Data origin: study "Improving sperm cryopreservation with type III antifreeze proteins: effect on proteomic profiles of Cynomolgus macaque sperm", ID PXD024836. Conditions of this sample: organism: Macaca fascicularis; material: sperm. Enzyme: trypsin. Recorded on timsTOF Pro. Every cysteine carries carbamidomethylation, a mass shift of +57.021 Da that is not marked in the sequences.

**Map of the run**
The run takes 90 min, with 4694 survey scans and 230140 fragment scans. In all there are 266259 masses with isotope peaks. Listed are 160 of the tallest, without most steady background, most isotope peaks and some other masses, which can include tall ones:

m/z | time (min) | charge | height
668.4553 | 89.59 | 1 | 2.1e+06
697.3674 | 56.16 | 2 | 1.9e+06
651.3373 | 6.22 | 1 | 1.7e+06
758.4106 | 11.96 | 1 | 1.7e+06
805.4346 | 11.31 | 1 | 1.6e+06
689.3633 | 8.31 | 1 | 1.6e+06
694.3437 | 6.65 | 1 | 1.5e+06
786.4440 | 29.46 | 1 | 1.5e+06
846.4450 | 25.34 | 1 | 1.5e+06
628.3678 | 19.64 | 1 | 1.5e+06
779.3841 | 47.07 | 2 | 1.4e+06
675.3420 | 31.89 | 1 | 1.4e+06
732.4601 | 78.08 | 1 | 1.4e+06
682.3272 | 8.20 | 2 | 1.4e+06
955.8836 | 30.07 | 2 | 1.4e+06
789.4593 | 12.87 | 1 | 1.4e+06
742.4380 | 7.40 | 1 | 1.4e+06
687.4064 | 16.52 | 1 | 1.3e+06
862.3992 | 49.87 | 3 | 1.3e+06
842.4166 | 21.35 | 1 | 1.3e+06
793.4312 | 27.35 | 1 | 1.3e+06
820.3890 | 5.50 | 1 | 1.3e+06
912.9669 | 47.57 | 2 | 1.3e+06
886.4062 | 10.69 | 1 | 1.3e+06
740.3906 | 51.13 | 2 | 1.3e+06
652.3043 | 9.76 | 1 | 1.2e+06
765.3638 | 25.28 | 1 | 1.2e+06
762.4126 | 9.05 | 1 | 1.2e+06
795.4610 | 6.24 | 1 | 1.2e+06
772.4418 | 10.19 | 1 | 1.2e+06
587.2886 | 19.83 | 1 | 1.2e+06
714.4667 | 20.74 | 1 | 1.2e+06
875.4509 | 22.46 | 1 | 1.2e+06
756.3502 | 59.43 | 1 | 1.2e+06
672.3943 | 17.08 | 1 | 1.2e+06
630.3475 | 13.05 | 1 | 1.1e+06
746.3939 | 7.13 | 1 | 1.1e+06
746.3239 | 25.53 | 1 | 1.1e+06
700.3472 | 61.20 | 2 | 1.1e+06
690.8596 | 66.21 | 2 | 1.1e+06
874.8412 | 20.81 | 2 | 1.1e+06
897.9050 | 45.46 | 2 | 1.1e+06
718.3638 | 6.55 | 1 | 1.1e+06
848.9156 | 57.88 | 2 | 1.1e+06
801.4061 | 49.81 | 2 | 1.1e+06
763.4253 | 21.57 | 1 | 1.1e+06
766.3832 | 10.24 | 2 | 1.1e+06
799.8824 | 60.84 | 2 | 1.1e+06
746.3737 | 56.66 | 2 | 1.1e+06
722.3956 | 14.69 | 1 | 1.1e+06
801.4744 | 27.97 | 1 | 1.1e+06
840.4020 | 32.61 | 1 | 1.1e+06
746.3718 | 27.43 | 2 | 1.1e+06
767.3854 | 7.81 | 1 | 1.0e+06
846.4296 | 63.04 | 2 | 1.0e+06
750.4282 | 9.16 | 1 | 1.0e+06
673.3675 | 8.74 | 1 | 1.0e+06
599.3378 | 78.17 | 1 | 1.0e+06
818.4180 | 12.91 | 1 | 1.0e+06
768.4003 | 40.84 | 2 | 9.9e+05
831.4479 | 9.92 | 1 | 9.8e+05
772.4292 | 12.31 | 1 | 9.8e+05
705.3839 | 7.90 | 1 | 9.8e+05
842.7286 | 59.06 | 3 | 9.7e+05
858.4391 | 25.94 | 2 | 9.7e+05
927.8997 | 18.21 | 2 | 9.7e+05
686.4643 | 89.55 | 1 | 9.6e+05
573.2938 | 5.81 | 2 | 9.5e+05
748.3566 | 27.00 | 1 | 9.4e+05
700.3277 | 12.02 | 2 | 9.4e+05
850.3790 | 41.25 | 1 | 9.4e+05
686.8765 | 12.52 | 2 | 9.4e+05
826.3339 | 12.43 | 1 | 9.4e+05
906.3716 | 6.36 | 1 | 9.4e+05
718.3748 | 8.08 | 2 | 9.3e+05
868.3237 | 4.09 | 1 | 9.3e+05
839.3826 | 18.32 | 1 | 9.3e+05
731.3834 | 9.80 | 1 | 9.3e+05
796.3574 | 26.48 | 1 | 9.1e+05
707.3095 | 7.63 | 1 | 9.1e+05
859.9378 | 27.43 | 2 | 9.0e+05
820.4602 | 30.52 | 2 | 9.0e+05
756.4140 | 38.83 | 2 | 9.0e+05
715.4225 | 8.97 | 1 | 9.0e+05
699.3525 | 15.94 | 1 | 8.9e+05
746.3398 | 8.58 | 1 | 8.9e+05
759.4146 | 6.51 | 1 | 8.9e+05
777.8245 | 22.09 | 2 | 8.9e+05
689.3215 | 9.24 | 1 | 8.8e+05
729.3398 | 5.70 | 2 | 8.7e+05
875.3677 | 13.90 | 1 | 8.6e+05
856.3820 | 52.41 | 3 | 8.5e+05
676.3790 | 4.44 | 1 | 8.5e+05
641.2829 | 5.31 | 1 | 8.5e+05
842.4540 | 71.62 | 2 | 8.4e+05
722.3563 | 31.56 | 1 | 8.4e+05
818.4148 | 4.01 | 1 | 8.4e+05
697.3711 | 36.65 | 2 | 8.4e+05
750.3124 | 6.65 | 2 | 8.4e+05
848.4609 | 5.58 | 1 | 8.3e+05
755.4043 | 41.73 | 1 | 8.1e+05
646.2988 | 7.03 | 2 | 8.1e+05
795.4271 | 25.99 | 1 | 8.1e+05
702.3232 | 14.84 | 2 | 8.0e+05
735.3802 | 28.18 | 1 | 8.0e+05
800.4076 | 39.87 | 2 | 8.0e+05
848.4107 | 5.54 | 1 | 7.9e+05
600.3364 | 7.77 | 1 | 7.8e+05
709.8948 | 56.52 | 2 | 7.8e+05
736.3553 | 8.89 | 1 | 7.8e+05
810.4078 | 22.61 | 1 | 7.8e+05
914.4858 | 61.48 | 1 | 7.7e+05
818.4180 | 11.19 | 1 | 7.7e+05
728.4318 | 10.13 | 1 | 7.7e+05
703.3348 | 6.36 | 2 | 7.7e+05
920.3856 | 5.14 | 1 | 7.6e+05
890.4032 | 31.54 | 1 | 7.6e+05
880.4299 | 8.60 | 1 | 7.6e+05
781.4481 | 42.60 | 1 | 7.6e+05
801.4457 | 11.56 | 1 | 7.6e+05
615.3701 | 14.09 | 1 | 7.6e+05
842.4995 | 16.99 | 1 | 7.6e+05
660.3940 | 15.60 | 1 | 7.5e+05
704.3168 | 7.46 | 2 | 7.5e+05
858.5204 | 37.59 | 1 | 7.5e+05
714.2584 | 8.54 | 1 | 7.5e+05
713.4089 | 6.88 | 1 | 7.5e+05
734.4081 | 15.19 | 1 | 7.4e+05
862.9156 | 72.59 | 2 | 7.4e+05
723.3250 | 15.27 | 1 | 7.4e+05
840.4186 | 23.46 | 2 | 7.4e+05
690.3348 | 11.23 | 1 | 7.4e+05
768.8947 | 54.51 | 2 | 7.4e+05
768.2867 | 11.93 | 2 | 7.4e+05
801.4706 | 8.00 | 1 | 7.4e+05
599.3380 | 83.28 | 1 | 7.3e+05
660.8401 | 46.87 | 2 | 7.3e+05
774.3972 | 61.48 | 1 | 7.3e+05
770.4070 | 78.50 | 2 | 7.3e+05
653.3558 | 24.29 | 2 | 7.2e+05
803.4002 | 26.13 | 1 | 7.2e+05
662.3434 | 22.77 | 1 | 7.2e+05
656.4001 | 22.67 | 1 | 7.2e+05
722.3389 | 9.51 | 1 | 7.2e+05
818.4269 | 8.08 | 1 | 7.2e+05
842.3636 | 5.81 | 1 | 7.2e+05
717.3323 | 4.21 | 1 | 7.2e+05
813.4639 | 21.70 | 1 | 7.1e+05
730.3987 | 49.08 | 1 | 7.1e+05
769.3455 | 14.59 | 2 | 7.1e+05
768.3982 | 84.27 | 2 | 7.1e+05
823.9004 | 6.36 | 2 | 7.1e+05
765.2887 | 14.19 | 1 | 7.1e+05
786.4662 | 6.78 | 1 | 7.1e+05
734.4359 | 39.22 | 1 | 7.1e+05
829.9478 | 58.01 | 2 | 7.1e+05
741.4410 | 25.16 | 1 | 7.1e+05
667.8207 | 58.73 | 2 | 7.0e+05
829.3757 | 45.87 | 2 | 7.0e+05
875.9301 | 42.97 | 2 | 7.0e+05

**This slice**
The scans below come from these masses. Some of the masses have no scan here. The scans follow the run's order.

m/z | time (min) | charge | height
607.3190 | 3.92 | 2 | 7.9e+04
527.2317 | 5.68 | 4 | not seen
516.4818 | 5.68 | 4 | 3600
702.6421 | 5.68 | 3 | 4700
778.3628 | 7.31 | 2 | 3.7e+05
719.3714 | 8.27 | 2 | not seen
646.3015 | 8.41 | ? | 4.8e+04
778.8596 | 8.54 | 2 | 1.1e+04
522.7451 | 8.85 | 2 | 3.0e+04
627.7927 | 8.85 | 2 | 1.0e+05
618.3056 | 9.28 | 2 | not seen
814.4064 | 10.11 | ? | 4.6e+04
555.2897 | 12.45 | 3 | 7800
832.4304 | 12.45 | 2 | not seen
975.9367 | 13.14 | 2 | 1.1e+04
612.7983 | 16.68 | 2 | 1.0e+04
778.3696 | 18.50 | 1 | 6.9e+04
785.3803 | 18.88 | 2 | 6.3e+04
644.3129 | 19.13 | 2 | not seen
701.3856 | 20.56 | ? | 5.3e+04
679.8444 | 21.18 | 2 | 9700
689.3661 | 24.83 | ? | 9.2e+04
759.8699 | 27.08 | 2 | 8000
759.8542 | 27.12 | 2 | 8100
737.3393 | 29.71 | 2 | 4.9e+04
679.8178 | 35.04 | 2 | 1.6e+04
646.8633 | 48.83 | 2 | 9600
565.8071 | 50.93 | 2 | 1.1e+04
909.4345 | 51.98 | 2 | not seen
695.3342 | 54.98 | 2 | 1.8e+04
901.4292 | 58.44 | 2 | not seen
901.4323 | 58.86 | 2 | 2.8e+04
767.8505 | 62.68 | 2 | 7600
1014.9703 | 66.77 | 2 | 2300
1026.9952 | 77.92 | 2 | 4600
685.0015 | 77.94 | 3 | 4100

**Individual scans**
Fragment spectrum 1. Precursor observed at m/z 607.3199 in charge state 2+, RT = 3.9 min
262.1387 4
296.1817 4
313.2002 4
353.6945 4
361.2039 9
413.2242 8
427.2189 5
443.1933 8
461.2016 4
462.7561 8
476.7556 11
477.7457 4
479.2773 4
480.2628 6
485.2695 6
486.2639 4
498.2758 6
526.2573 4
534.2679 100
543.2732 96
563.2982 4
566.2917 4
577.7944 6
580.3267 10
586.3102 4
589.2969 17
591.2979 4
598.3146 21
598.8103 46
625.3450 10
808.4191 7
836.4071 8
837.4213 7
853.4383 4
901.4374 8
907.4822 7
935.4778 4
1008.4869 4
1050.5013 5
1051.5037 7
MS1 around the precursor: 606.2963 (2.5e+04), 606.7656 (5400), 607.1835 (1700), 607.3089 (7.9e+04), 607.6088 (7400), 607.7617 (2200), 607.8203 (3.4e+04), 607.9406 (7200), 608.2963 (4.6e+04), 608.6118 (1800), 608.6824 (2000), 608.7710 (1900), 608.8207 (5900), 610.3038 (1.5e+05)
Labelled peaks:
y2: 262.1387
y3: 361.2039
y5: 589.2969
y8: 901.4374
b5: 625.3450
b7: 853.4383
b7 2+: 427.2189
b8 2+: 476.7556
b9 2+: 534.2679
b2-NH3: 296.1817
b4-H2O: 479.2773
b4-NH3: 480.2628
b7-NH3: 836.4071
b8-NH3: 935.4778
b9-NH3: 1050.5013
parent-H2O 2+: 598.3146
parent-NH3 2+: 598.8103
internal PMVD: 443.1933
b9-NH3 13C: 1051.5037
Top hit: RRPSQPMVDK
Conf.: confident
Other candidates: none in contention

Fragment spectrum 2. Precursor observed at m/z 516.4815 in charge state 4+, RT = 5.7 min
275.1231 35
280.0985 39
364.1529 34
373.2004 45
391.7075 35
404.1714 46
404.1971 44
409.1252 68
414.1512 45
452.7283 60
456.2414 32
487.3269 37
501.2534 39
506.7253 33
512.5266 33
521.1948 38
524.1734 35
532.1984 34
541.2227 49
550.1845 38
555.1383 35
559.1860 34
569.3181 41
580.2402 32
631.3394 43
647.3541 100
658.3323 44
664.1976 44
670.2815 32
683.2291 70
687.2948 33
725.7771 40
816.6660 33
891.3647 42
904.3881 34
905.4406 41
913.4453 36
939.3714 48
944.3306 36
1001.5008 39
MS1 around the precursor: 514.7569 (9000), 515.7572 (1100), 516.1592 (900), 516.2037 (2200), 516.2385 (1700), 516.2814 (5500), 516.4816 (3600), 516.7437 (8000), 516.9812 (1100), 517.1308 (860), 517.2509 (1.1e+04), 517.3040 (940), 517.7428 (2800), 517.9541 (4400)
Labelled peaks:
y4: 487.3269
y5: 647.3541
y6 2+: 404.1971
y7 2+: 452.7283
y8: 1001.5008
y8 2+: 501.2534
b9 2+: 580.2402
Top hit: HNHCCQPKPPCCIKAR
Conf.: fairly confident
Other candidates: none in contention

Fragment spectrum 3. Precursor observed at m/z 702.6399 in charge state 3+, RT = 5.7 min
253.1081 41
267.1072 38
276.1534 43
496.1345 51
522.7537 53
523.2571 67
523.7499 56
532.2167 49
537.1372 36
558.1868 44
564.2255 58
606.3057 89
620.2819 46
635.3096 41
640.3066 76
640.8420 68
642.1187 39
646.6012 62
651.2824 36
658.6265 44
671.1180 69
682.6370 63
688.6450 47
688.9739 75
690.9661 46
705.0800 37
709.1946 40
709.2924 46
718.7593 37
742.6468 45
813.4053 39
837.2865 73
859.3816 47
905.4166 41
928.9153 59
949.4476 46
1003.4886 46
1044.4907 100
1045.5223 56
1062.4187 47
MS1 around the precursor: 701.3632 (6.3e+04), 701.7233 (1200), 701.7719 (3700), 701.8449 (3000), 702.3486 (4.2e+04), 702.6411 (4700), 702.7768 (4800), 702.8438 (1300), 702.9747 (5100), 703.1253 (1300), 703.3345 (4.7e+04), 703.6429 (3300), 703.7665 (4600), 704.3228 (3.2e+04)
Labelled peaks:
y8: 1044.4907
y8 2+: 522.7537
y13 2+: 859.3816
b6: 837.2865
b8: 1062.4187
y8 2+ 13C: 523.2571
Top hit: HNHCCQPKPPCCIK[+43.0058]AR
Conf.: doubtful
Other candidates: none in contention

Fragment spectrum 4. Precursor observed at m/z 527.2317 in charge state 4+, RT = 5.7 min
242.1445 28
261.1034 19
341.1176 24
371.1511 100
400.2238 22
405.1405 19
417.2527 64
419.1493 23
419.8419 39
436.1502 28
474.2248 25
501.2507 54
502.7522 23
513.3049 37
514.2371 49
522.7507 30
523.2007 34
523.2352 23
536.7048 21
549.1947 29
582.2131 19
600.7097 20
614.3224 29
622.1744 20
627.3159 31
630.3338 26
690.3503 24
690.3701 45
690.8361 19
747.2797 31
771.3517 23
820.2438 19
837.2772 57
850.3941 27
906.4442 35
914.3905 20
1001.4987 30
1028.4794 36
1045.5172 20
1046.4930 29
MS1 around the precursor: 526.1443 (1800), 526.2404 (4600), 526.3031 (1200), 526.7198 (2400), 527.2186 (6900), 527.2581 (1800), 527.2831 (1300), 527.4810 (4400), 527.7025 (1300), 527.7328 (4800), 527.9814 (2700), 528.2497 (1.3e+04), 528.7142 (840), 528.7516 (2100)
Labelled peaks:
y3: 417.2527
y5: 690.3701
y6: 850.3941
y7 2+: 474.2248
y8 2+: 522.7507
b4: 549.1947
b6: 837.2772
b6 2+: 419.1493
y3-NH3: 400.2238
y4-NH3: 513.3049
y8-NH3 2+: 514.2371
y11-NH3 2+: 690.8361
b3-H2O: 371.1511
b6-NH3: 820.2438
b8-NH3 2+: 523.2007
Top hit: HNHCCQPKPPCCIK[+43.0058]AR
Conf.: tentative
Other candidates: none in contention

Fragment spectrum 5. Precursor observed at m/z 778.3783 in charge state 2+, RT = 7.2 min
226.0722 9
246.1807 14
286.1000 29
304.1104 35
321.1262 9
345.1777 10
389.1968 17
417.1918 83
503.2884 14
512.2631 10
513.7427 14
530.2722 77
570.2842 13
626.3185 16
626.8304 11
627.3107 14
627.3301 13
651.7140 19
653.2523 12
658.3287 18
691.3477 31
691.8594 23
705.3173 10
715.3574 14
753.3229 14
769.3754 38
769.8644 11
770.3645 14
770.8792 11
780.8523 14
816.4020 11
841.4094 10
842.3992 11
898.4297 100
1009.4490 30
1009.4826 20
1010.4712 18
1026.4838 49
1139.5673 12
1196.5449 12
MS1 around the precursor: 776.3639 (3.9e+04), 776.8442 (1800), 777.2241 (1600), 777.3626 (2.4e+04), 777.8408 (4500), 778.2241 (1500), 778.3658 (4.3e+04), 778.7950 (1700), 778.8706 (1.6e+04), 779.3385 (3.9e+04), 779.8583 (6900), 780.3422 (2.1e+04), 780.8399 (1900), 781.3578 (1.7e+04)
Labelled peaks:
y2: 246.1807
y5: 626.3185
y7: 841.4094
y8: 898.4297
y9: 1026.4838
y9 2+: 513.7427
y10: 1139.5673
y10 2+: 570.2842
y11 2+: 626.8304
y12 2+: 691.3477
b3: 304.1104
b4: 417.1918
b5: 530.2722
b6: 658.3287
b7: 715.3574
b8: 816.4020
b13 2+: 705.3173
y9-NH3: 1009.4490
b3-H2O: 286.1000
b5-H2O: 512.2631
a4: 389.1968
parent-H2O 2+: 769.3754
parent-NH3 2+: 769.8644
y11 2+ 13C: 627.3301
parent-NH3 2+ 13C: 770.3645
Top hit: SSELIQGTNHQDVK
Conf.: confident
Other candidates: none in contention

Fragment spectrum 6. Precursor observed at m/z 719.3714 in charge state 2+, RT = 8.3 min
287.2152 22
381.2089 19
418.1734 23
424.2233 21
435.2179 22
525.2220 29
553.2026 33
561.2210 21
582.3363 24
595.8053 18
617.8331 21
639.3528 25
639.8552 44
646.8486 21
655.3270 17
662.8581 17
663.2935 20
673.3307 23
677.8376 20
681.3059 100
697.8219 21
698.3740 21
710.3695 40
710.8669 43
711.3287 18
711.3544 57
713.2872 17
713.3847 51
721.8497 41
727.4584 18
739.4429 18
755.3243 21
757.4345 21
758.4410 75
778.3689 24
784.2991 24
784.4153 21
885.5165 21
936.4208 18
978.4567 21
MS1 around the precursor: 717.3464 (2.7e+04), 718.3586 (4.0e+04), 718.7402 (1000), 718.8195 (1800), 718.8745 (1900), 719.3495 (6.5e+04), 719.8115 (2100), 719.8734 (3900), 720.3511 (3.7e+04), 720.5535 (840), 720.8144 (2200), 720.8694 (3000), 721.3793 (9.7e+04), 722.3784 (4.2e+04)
Labelled peaks: none made
Top hit: no confident match

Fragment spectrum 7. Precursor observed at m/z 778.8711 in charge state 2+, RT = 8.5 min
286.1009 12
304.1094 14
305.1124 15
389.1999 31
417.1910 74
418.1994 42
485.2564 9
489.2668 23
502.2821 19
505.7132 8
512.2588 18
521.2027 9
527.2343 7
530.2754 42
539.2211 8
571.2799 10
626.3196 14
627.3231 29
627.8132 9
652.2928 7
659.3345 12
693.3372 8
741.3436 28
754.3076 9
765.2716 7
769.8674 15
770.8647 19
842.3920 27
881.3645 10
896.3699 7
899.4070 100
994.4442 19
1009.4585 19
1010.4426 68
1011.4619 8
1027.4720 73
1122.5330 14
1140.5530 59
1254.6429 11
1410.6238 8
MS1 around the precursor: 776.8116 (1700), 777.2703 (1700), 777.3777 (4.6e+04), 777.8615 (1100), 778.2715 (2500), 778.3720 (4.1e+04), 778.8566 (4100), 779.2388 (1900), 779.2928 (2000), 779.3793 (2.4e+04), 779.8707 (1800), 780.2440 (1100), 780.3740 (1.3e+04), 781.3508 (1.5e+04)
Compared with scan 5, this peptide measures about 0.99 Da heavier. Recurring here: that scan's b3, b4, b5 and y5. Shifted by that mass, divided by the ion's charge: that scan's y7 to 842.3920, y8 to 899.4070, y9 to 1027.4720, y10 to 1140.5530, y11 2+ to 627.3231.
Labelled peaks:
y4: 489.2668
y5: 626.3196
y6: 741.3436
y7: 842.3920
y8: 899.4070
y9: 1027.4720
y10: 1140.5530
y11 2+: 627.3231
b3: 304.1094
b4: 417.1910
b5: 530.2754
b13: 1410.6238
y9-H2O: 1009.4585
y9-NH3: 1010.4426
y10-H2O: 1122.5330
b3-H2O: 286.1009
b5-H2O: 512.2588
a4: 389.1999
a5: 502.2821
parent-H2O 2+: 769.8674
Top hit: SSELIQGTN[+0.9840]HQDVK
Conf.: confident
Other candidates: none in contention

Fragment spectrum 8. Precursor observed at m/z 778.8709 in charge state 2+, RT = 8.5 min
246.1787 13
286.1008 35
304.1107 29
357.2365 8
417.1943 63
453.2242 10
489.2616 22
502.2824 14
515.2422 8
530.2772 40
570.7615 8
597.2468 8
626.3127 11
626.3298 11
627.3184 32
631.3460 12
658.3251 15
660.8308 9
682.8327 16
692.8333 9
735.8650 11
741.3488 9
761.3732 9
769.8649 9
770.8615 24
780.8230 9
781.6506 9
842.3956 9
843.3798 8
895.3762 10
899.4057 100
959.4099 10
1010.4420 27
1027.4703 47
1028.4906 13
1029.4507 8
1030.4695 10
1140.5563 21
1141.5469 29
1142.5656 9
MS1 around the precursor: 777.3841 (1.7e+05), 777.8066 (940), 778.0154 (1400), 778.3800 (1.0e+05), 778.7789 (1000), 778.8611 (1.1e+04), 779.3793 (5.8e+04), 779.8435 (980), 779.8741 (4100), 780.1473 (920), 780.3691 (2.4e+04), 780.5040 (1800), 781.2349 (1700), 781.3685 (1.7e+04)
Same precursor as scan 7 and at about the same time. Shared peaks include that scan's y4, y5, y6, y7, y8, y9, y10 and y11 2+.
Labelled peaks:
y2: 246.1787
y4: 489.2616
y5: 626.3127
y6: 741.3488
y7: 842.3956
y8: 899.4057
y9: 1027.4703
y10: 1140.5563
y11 2+: 627.3184
b3: 304.1107
b4: 417.1943
b5: 530.2772
y9-NH3: 1010.4420
y12-H2O 2+: 682.8327
b3-H2O: 286.1008
a5: 502.2824
parent-H2O 2+: 769.8649
Top hit: SSELIQGTN[+0.9840]HQDVK
Conf.: confident
Other candidates: none in contention

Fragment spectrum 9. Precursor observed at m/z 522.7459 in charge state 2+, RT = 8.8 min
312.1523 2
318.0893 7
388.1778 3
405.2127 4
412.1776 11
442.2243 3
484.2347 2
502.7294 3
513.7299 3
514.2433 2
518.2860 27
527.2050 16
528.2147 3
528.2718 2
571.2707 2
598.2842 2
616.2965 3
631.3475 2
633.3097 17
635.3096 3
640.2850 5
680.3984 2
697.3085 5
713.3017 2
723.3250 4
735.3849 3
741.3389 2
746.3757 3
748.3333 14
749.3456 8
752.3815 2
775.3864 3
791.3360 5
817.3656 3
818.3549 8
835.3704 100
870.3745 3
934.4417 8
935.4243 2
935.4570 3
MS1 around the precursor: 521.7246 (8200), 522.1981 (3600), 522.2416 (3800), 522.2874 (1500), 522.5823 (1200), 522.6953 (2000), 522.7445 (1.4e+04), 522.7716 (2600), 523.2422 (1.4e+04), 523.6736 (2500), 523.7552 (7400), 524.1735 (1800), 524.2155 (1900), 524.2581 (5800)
Labelled peaks: none made
Top hit: not identified

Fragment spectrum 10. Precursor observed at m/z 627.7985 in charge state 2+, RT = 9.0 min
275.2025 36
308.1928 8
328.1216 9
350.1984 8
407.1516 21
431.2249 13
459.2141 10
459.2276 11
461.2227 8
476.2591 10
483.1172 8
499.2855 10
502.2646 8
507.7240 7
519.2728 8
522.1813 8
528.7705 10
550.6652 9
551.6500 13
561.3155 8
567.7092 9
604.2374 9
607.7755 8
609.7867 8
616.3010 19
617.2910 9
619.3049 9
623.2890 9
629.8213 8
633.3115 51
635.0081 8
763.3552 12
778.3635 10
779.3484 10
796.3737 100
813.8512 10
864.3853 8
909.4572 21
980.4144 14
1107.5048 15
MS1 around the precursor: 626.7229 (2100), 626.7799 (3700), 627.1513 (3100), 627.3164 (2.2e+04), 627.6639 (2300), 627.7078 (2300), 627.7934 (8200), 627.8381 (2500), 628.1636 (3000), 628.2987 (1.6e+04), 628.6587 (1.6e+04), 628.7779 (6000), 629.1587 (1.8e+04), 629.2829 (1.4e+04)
Labelled peaks:
y2: 275.2025
y4: 519.2728
y5: 633.3115
y6: 796.3737
y7: 909.4572
y8 2+: 528.7705
b4: 459.2276
b8: 980.4144
y5-NH3: 616.3010
y6-H2O: 778.3635
y6-NH3: 779.3484
b3-H2O: 328.1216
a4: 431.2249
internal YNE: 407.1516
internal YNED: 522.1813
Top hit: [-17.0265]-QSFLYNEDKK
Conf.: confident
Other candidates: none in contention

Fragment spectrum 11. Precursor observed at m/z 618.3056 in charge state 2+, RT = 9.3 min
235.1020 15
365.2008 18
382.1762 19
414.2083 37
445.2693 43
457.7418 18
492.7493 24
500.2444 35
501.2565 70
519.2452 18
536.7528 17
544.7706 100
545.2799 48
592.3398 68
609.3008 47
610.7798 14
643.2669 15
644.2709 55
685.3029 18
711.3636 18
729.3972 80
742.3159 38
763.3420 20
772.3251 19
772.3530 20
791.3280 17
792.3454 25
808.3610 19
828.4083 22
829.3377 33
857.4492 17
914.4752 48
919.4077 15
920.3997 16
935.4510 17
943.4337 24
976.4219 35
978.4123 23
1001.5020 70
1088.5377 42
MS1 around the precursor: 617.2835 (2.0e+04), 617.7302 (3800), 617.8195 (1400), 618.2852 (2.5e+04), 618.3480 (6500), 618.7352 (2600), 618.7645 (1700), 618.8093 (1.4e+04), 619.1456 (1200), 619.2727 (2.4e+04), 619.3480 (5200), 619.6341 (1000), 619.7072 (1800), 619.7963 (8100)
Labelled peaks:
y4: 445.2693
y5: 592.3398
y6: 729.3972
y6 2+: 365.2008
y7: 857.4492
y8: 914.4752
y8 2+: 457.7418
y9: 1001.5020
y9 2+: 501.2565
y10: 1088.5377
y10 2+: 544.7706
b2: 235.1020
b6: 644.2709
b7: 791.3280
b8: 919.4077
b9: 976.4219
y9-NH3 2+: 492.7493
a7: 763.3420
parent-H2O 2+: 609.3008
Top hit: FSSGQHFQGIK
Conf.: confident
Other candidates: none in contention

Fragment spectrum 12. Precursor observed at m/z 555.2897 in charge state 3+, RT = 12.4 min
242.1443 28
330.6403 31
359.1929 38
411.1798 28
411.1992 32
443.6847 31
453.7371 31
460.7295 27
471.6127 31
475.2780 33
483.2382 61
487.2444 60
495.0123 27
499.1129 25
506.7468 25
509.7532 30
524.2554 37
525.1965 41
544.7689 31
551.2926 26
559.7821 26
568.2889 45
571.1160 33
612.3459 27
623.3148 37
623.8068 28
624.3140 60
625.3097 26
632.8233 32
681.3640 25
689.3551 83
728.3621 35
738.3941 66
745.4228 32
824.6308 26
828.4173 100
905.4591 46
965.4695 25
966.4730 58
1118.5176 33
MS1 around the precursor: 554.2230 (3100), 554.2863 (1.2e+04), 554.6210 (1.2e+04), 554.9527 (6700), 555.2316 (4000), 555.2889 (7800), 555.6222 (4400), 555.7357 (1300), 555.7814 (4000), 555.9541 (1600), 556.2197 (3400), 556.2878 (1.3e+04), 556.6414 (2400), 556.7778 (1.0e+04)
Labelled peaks:
y4: 475.2780
y5: 612.3459
y7: 828.4173
y8: 965.4695
y8 2+: 483.2382
y10 2+: 568.2889
y13 2+: 738.3941
y10-NH3 2+: 559.7821
y11-H2O 2+: 623.3148
y11-NH3 2+: 623.8068
Top hit: TSVIQGIHTDHNTLK
Conf.: fairly confident
Other candidates: none in contention

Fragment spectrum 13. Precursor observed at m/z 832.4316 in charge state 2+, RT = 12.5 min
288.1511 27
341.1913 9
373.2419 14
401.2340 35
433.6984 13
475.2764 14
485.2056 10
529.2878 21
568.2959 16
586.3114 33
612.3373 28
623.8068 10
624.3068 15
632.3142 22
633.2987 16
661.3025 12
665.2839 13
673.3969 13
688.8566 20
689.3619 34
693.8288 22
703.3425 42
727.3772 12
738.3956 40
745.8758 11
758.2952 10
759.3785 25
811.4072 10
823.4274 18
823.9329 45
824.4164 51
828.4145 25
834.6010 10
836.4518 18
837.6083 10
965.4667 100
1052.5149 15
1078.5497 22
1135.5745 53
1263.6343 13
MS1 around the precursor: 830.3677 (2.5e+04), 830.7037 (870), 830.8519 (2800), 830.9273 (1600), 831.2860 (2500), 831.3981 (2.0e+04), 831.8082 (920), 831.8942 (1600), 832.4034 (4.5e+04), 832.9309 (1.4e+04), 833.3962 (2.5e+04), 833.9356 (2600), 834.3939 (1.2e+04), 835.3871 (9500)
The same neutral mass as scan 12, at another charge and at about the same time. The peaks in common include that scan's y4, y5, y7, y8, y10 2+ and y13 2+.
Labelled peaks:
y4: 475.2764
y5: 612.3373
y7: 828.4145
y8: 965.4667
y9: 1078.5497
y10: 1135.5745
y10 2+: 568.2959
y11: 1263.6343
y11 2+: 632.3142
y12 2+: 688.8566
y13 2+: 738.3956
b3: 288.1511
b4: 401.2340
b5: 529.2878
b6: 586.3114
b8: 836.4518
b10: 1052.5149
b14 2+: 759.3785
y11-NH3 2+: 623.8068
b13-H2O 2+: 693.8288
a4: 373.2419
parent-H2O 2+: 823.4274
y11-NH3 2+ 13C: 624.3068
Top hit: TSVIQGIHTDHNTLK
Conf.: confident
Other candidates: none in contention

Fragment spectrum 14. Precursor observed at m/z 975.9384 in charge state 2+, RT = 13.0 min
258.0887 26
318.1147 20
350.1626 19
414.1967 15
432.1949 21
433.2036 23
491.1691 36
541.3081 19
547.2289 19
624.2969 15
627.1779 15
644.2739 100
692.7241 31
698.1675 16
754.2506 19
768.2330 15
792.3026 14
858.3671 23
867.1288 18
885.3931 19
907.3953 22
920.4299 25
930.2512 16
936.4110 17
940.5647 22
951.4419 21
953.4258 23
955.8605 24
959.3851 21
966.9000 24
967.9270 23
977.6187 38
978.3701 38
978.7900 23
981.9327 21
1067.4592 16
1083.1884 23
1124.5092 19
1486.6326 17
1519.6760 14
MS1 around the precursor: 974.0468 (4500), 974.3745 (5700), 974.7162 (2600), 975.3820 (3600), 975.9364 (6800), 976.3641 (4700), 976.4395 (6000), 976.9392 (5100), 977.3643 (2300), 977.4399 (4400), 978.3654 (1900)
Labelled peaks:
y3: 432.1949
y4: 547.2289
y5: 644.2739
y15 2+: 907.3953
b5: 624.2969
b13: 1519.6760
y2-NH3: 318.1147
y9-NH3: 1124.5092
b3-H2O: 350.1626
Top hit: HVMQQGEQQQIPDPCR
Conf.: fairly confident
Other candidates: none in contention

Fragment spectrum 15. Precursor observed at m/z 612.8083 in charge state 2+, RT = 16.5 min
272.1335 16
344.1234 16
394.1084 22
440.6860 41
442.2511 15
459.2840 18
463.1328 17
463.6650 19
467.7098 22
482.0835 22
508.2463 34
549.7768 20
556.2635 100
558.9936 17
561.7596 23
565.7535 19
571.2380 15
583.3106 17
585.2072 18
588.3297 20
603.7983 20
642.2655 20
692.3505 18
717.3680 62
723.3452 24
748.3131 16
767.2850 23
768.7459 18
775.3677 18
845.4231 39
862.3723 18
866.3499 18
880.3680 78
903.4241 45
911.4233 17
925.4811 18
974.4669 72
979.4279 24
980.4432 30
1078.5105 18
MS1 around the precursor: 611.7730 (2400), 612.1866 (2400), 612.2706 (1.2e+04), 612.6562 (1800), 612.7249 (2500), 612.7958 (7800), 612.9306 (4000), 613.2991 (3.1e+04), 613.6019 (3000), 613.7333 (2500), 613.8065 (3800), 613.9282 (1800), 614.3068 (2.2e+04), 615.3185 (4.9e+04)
Labelled peaks:
y4: 459.2840
y5: 588.3297
y6: 717.3680
y7: 845.4231
y8: 974.4669
y9 2+: 556.2635
b4: 508.2463
b7: 880.3680
b7 2+: 440.6860
b8: 979.4279
b9: 1078.5105
b6-H2O: 748.3131
b7-H2O: 862.3723
parent-H2O 2+: 603.7983
Top hit: LHEQEENVVK
Conf.: confident
Other candidates: none in contention

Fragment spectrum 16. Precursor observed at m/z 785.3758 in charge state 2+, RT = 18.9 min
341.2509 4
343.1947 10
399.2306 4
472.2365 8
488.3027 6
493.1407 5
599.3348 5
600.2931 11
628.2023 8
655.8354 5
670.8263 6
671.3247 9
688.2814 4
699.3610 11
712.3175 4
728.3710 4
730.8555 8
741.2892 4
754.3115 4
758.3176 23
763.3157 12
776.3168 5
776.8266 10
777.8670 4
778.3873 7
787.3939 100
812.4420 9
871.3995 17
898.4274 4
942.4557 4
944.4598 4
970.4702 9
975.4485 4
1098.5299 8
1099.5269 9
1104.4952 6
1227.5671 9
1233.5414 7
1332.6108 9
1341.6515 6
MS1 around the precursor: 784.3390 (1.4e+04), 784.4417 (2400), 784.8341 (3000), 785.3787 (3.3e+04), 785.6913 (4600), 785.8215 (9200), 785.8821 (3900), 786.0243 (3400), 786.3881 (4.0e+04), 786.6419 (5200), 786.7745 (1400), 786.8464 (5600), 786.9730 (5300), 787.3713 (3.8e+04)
Labelled peaks:
y6: 758.3176
y7: 871.3995
y8: 970.4702
y9: 1098.5299
y10: 1227.5671
y11 2+: 670.8263
b3: 343.1947
b4: 472.2365
b5: 600.2931
b6: 699.3610
b7: 812.4420
y6-NH3: 741.2892
y11 2+ 13C: 671.3247
y9 13C: 1099.5269
Top hit: TQIEQVIANCEHK
Conf.: confident
Other candidates: none in contention

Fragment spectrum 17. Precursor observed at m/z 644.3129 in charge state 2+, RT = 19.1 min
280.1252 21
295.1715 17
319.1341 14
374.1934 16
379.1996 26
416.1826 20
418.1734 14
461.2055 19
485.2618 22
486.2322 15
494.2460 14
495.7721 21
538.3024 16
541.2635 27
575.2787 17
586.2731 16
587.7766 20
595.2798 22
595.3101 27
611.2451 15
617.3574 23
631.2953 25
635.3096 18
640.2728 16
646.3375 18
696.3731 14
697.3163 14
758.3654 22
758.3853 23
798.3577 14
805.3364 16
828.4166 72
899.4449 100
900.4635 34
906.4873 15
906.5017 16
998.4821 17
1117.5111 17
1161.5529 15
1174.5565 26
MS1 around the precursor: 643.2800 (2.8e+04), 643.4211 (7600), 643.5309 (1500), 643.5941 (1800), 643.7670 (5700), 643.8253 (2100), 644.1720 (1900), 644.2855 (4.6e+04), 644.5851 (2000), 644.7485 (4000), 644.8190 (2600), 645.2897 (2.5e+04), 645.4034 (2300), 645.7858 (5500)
Labelled peaks:
y6 2+: 379.1996
y7: 828.4166
y8: 899.4449
y10: 1117.5111
y11: 1174.5565
y11 2+: 587.7766
parent-H2O 2+: 635.3096
Top hit: LGSMAAYGFN[+0.9840]KK
Conf.: doubtful
Other candidates: none in contention

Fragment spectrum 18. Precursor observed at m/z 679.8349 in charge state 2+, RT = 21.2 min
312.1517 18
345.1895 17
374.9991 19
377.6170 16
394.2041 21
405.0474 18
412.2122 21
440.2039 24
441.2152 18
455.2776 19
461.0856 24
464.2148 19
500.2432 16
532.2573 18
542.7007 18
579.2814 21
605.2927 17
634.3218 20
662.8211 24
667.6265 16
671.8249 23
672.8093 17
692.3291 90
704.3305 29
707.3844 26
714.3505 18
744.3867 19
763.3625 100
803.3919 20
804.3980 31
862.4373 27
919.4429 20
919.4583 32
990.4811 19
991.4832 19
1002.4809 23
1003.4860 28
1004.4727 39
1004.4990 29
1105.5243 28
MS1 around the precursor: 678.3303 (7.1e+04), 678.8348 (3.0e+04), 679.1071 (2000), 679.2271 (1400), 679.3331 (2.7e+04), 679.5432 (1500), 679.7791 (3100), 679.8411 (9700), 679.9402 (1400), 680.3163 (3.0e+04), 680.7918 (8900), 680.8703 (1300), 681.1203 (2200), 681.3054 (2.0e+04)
Labelled peaks:
y5: 605.2927
y6: 692.3291
y7: 763.3625
y8: 862.4373
y9: 919.4583
y10: 990.4811
y11: 1105.5243
b5: 440.2039
a5: 412.2122
internal PVD: 312.1517
y10 13C: 991.4832
Top hit: GPVDAGVASGQSWK
Conf.: confident
Other candidates: none in contention

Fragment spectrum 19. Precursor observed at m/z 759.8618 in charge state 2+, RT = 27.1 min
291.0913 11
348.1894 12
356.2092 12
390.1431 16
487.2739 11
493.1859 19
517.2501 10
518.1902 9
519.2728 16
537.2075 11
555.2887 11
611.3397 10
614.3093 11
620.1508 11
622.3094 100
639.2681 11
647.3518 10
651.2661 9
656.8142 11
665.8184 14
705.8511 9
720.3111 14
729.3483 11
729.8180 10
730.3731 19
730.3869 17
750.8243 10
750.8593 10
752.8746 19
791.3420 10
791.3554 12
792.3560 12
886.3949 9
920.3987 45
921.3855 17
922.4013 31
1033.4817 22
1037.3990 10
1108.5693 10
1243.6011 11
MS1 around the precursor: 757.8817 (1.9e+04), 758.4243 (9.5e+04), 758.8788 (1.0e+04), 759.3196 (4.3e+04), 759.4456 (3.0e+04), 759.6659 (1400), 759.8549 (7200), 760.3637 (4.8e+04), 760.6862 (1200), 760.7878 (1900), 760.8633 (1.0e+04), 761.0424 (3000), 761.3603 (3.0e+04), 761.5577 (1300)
Labelled peaks:
y5: 720.3111
y6: 791.3554
y7: 920.3987
y8: 1033.4817
y8 2+: 517.2501
y10: 1243.6011
y10 2+: 622.3094
y11 2+: 665.8184
y11-H2O 2+: 656.8142
parent-H2O 2+: 750.8593
y6 13C: 792.3560
Top hit: STSPLLEACTFHR
Conf.: fairly confident
Other candidates: none in contention

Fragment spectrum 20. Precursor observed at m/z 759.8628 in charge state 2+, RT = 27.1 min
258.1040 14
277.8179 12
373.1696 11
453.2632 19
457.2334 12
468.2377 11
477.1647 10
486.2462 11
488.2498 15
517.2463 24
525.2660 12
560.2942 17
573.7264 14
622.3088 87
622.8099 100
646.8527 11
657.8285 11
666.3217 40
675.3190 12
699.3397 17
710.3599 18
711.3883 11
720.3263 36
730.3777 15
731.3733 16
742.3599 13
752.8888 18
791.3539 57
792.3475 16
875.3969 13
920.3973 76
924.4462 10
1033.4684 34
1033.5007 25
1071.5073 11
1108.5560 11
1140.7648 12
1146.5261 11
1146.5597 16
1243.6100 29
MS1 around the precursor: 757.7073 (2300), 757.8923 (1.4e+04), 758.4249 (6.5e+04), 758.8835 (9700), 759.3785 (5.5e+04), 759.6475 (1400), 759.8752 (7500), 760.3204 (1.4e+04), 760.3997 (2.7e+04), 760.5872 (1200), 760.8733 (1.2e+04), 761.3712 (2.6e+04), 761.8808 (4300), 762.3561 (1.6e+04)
Same precursor as scan 19 and at about the same time. Recurring here: that scan's y5, y6, y7, y8, y8 2+, y10 and y10 2+.
Labelled peaks:
y4: 560.2942
y5: 720.3263
y6: 791.3539
y7: 920.3973
y8: 1033.5007
y8 2+: 517.2463
y9: 1146.5597
y10: 1243.6100
y10 2+: 622.3088
b4: 373.1696
b5: 486.2462
b3-H2O: 258.1040
b5-H2O: 468.2377
b7-H2O: 710.3599
y10 2+ 13C: 622.8099
Top hit: STSPLLEACTFHR
Conf.: confident
Other candidates: none in contention

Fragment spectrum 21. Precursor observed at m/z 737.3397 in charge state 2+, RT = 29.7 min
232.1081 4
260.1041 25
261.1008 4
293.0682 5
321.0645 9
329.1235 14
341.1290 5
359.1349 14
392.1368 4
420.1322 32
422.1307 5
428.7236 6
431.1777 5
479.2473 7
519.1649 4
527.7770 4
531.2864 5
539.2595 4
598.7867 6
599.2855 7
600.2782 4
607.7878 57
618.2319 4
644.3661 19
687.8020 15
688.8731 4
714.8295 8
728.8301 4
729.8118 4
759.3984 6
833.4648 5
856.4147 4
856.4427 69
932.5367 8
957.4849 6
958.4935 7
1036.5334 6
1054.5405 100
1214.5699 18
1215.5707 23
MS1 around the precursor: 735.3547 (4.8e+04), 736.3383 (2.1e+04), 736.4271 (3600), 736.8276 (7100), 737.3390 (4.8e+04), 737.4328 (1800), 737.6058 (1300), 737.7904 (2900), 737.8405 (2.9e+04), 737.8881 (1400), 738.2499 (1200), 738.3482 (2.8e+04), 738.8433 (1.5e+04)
Labelled peaks:
y4: 531.2864
y5: 644.3661
y6: 759.3984
y7: 856.4427
y7 2+: 428.7236
y8: 957.4849
y8 2+: 479.2473
y9: 1054.5405
y9 2+: 527.7770
y10: 1214.5699
y10 2+: 607.7878
y11 2+: 687.8020
b2: 260.1041
b3: 420.1322
b5: 618.2319
y9-H2O: 1036.5334
y10-H2O 2+: 598.7867
a2: 232.1081
a3: 392.1368
parent-NH3 2+: 728.8301
internal CC-CO: 293.0682
internal CC: 321.0645
internal CPT: 359.1349
internal CCPT: 519.1649
y10-H2O 2+ 13C: 599.2855
y8 13C: 958.4935
y10 13C: 1215.5707
Top hit: VCCPTPDLENIR
Conf.: confident
Other candidates: none in contention

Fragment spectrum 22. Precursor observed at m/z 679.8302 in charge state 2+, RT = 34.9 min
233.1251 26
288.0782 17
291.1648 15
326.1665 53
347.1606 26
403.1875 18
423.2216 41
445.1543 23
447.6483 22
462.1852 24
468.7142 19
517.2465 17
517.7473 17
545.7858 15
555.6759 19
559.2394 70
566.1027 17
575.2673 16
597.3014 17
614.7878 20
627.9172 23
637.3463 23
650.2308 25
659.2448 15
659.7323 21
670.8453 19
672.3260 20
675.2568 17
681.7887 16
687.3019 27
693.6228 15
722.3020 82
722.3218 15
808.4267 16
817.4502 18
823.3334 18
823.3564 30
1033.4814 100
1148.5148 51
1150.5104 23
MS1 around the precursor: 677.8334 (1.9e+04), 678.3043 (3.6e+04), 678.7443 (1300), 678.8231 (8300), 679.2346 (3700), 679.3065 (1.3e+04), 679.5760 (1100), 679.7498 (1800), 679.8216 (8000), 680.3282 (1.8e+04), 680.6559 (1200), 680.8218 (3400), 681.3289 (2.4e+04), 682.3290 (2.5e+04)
Labelled peaks:
y3: 347.1606
y4: 462.1852
y5: 559.2394
y6: 722.3020
y7: 823.3564
y8 2+: 468.7142
y9: 1033.4814
y9 2+: 517.2465
y10: 1148.5148
b3: 326.1665
b4: 423.2216
b6: 637.3463
y4-NH3: 445.1543
internal DGD: 288.0782
y9 2+ 13C: 517.7473
Top hit: PLDPLTYPDGDR
Conf.: confident
Other candidates: none in contention

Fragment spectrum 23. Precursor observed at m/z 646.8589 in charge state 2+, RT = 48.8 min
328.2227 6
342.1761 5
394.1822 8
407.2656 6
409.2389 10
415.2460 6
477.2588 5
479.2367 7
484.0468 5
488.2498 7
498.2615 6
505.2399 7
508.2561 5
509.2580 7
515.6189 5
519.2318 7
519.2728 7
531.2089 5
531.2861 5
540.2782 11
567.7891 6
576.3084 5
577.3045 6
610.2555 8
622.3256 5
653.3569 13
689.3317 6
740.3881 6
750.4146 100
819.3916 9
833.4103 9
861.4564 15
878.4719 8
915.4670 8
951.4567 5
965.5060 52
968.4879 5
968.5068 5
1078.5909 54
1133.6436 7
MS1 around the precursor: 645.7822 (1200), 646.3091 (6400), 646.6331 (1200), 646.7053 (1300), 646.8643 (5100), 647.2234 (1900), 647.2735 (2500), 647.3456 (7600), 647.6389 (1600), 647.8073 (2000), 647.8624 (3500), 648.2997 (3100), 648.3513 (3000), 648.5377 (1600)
Labelled peaks:
y3: 409.2389
y4: 540.2782
y5: 653.3569
y6: 750.4146
y7: 878.4719
y8: 965.5060
y9: 1078.5909
b3: 328.2227
b4: 415.2460
y7-NH3: 861.4564
y9-NH3 2+: 531.2861
internal PLMY: 505.2399
Top hit: TILSQPLMYVK
Conf.: confident
Other candidates: none in contention

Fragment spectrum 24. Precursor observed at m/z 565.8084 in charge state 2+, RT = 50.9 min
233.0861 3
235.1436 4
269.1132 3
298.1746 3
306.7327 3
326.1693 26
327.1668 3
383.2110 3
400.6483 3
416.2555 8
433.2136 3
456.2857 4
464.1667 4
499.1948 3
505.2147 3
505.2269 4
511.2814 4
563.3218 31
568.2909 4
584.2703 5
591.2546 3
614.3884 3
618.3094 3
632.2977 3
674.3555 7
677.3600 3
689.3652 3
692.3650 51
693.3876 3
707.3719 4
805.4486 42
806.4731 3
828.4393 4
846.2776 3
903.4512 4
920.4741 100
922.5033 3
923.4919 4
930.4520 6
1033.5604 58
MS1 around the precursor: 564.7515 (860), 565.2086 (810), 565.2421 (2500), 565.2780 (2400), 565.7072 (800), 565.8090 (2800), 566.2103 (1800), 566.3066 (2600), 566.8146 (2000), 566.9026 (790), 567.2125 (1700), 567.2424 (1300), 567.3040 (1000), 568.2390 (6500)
Labelled peaks:
y3: 416.2555
y4: 563.3218
y5: 692.3650
y6: 805.4486
y7: 920.4741
y8: 1033.5604
b3: 326.1693
b5: 568.2909
b7: 828.4393
y5-H2O: 674.3555
y7-NH3: 903.4512
a3: 298.1746
internal DIEF: 505.2269
Top hit: PLDIEFLQR
Conf.: confident
Other candidates: none in contention

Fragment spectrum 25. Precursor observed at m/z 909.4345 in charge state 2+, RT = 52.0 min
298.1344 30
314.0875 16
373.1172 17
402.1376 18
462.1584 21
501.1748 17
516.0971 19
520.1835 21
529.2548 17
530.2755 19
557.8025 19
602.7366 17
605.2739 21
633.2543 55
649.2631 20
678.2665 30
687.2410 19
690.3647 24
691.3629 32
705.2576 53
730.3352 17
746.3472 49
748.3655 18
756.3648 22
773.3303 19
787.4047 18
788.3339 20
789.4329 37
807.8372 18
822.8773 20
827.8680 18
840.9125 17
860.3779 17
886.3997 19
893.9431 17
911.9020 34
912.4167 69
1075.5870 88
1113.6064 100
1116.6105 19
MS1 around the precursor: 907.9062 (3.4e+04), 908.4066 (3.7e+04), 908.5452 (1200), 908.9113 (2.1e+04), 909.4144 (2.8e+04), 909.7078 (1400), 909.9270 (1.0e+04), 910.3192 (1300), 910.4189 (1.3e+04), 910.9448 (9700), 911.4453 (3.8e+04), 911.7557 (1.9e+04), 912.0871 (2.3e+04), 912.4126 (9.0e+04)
Labelled peaks:
y6: 690.3647
y7: 789.4329
y10: 1113.6064
b4: 462.1584
b6: 705.2576
b3-H2O: 373.1172
b5-H2O: 501.1748
b6-H2O: 687.2410
Top hit: ENM[+15.9949]AGWPQVVSEDIVK
Conf.: fairly confident
Other candidates: none in contention

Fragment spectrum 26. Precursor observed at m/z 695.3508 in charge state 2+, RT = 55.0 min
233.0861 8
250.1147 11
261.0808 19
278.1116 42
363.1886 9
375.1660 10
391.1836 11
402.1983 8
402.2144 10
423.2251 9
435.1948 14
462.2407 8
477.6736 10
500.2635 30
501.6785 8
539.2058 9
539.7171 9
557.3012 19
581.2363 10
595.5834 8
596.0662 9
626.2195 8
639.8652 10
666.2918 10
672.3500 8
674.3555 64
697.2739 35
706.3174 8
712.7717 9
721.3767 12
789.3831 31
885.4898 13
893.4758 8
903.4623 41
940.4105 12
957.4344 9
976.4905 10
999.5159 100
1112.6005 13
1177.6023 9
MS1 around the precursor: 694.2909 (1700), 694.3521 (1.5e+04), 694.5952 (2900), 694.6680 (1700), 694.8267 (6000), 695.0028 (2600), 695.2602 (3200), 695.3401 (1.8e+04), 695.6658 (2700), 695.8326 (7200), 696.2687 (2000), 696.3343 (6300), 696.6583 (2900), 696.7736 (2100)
Labelled peaks:
y6: 674.3555
y7: 789.3831
y9: 999.5159
y9 2+: 500.2635
y10: 1112.6005
b2: 278.1116
y3-NH3: 402.2144
a2: 250.1147
Top hit: YNLPLDPASPFR
Conf.: leaning
Other candidates: none in contention

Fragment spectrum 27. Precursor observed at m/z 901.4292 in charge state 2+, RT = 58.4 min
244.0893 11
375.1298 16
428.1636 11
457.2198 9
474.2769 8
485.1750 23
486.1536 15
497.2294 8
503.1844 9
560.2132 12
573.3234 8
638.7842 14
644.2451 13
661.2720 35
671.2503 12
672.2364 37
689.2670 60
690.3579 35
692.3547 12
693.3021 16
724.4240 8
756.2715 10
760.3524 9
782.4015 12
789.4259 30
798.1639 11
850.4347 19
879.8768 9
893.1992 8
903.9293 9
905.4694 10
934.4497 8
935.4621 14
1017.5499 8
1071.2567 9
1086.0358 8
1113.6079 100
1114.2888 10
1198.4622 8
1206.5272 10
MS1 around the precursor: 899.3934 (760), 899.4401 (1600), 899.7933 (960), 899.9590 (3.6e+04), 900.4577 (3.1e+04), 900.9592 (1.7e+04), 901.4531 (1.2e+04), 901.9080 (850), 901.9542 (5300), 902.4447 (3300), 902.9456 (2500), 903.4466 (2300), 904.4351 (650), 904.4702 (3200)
Relative to scan 25, this peptide measures about 16.01 Da lighter. Shared peaks include scan 25's y6, y7 and y10.
Labelled peaks:
y6: 690.3579
y7: 789.4259
y10: 1113.6079
b2: 244.0893
b3: 375.1298
b5: 503.1844
b6: 689.2670
b5-H2O: 485.1750
b5-NH3: 486.1536
b6-H2O: 671.2503
b6-NH3: 672.2364
a6: 661.2720
Top hit: ENMAGWPQVVSEDIVK
Conf.: fairly confident
Other candidates: none in contention

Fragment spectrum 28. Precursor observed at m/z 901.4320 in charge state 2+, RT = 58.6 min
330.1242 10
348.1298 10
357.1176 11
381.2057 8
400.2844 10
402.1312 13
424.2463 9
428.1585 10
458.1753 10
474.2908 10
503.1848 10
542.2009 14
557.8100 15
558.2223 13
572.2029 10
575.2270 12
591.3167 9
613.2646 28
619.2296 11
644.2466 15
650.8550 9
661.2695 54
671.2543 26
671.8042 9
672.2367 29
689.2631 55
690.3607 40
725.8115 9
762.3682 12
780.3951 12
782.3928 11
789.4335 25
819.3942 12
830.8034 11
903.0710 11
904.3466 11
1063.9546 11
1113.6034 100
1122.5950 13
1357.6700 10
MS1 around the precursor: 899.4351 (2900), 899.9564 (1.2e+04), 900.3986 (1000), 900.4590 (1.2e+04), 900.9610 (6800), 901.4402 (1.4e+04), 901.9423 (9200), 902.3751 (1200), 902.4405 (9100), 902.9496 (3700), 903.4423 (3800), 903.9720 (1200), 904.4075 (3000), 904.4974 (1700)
The same precursor as scan 27 and at about the same time. Shared peaks include scan 27's b5, b6, y6, y7 and y10.
Labelled peaks:
y4: 474.2908
y6: 690.3607
y7: 789.4335
y10: 1113.6034
b5: 503.1848
b6: 689.2631
b3-H2O: 357.1176
b4-H2O: 428.1585
b6-H2O: 671.2543
b6-NH3: 672.2367
a6: 661.2695
Top hit: ENMAGWPQVVSEDIVK
Conf.: fairly confident
Other candidates: none in contention

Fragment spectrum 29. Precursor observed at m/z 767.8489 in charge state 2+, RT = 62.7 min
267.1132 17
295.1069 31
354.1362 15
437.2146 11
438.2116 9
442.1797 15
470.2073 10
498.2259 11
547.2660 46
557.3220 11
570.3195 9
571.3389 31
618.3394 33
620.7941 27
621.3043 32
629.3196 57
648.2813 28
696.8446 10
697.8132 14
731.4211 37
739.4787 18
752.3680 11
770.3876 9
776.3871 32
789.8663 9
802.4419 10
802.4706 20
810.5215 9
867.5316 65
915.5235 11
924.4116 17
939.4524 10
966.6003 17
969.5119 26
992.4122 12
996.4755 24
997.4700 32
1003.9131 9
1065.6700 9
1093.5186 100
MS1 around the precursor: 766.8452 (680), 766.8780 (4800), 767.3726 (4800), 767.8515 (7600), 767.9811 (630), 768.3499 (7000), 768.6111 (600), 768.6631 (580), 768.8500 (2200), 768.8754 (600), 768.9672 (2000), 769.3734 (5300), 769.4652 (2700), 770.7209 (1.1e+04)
Labelled peaks:
y5: 629.3196
y6: 776.3871
y7: 939.4524
y8: 996.4755
y9: 1093.5186
y9 2+: 547.2660
y10 2+: 620.7941
b2: 295.1069
b3: 442.1797
a2: 267.1132
Top hit: MYFPGYFPN[+0.9840]ELR
Conf.: fairly confident
Other candidates: none in contention

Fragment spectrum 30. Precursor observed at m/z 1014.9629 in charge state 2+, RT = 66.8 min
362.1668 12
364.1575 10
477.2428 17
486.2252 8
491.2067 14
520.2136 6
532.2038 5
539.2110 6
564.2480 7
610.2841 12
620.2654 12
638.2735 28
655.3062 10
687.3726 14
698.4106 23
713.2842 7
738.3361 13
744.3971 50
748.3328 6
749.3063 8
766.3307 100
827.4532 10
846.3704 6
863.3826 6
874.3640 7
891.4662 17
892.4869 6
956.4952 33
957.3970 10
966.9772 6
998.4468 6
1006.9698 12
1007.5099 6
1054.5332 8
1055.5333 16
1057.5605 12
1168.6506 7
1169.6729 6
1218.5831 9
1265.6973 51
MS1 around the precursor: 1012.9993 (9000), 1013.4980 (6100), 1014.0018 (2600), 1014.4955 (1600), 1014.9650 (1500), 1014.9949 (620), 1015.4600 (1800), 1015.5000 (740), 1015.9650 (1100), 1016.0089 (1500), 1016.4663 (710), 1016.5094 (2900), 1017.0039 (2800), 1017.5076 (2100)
Labelled peaks:
y3: 364.1575
y4: 477.2428
y6: 687.3726
y7: 744.3971
y8: 891.4662
y9: 1054.5332
b5-H2O: 564.2480
b8-H2O: 957.3970
Top hit: YVMSTETYYFGPLLCGK
Conf.: fairly confident
Other candidates: none in contention

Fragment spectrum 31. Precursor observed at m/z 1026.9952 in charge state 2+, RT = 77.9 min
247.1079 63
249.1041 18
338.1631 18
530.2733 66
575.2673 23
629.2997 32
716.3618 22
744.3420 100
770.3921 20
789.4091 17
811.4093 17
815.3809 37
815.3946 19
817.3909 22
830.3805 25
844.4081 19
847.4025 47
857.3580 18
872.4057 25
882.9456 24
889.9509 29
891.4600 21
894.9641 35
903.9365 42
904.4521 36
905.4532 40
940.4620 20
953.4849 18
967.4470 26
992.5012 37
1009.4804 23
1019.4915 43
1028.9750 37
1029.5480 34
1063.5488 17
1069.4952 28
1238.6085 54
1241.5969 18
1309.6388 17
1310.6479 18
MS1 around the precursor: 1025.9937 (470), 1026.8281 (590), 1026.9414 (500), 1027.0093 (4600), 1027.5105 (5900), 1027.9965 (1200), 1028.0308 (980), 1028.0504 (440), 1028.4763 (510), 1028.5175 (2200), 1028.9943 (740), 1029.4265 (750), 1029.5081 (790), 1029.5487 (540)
Labelled peaks:
y2: 247.1079
y8: 967.4470
y11: 1238.6085
y12: 1309.6388
b6: 744.3420
b7: 815.3809
b8: 872.4057
b15 2+: 847.4025
b16 2+: 903.9365
a8: 844.4081
y12 13C: 1310.6479
Top hit: LEDSLWAGLTDQHVQLPM
Conf.: fairly confident
Other candidates: none in contention

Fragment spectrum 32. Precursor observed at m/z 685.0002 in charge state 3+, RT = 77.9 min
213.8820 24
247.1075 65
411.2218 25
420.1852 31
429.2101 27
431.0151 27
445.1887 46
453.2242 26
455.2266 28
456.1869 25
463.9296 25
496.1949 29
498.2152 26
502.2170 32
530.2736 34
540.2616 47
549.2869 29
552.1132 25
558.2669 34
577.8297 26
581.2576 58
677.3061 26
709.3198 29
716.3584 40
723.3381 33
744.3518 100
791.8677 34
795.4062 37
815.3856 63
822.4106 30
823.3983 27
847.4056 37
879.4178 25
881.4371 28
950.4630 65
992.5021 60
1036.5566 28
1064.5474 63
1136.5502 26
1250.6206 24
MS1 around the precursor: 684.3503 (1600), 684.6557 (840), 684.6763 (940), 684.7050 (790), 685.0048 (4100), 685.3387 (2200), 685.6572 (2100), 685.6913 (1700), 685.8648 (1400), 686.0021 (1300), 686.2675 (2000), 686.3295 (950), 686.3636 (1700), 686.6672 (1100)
The same neutral mass as scan 31, at another charge and at about the same time. Recurring here: scan 31's b6, b7, b15 2+ and y2.
Labelled peaks:
y2: 247.1075
b4: 445.1887
b5: 558.2669
b6: 744.3518
b7: 815.3856
b15 2+: 847.4056
b5-H2O: 540.2616
a5: 530.2736
a6: 716.3584
Top hit: LEDSLWAGLTDQHVQLPM
Conf.: fairly confident
Other candidates: none in contention

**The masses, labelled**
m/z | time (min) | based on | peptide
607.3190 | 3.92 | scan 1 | RRPSQPMVDK
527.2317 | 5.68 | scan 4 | HNHCCQPKPPCCIK[+43.0058]AR (only a guess)
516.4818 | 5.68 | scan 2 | HNHCCQPKPPCCIKAR
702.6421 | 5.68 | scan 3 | HNHCCQPKPPCCIK[+43.0058]AR (only a guess)
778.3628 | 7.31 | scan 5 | SSELIQGTNHQDVK
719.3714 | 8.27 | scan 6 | unassigned
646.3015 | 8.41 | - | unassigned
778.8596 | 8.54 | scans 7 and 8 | SSELIQGTN[+0.9840]HQDVK
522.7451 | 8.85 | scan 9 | unassigned
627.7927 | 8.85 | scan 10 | [-17.0265]-QSFLYNEDKK
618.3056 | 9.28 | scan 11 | FSSGQHFQGIK
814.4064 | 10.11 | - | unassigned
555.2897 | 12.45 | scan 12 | TSVIQGIHTDHNTLK
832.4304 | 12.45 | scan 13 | TSVIQGIHTDHNTLK
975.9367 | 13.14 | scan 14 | HVMQQGEQQQIPDPCR
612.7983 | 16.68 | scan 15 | LHEQEENVVK
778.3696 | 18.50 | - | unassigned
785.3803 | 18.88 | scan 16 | TQIEQVIANCEHK
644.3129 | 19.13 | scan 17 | LGSMAAYGFN[+0.9840]KK (only a guess)
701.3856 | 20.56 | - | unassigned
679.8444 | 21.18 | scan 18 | GPVDAGVASGQSWK
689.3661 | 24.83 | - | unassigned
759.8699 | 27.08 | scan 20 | STSPLLEACTFHR
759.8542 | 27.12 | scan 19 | STSPLLEACTFHR
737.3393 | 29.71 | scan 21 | VCCPTPDLENIR
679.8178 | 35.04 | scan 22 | PLDPLTYPDGDR
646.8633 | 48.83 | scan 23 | TILSQPLMYVK
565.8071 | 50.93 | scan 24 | PLDIEFLQR
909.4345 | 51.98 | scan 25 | ENM[+15.9949]AGWPQVVSEDIVK
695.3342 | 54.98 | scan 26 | YNLPLDPASPFR (uncertain)
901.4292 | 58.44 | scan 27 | ENMAGWPQVVSEDIVK
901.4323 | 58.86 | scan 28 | ENMAGWPQVVSEDIVK
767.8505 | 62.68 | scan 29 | MYFPGYFPN[+0.9840]ELR
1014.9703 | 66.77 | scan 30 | YVMSTETYYFGPLLCGK
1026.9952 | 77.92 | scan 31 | LEDSLWAGLTDQHVQLPM
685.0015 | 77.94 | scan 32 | LEDSLWAGLTDQHVQLPM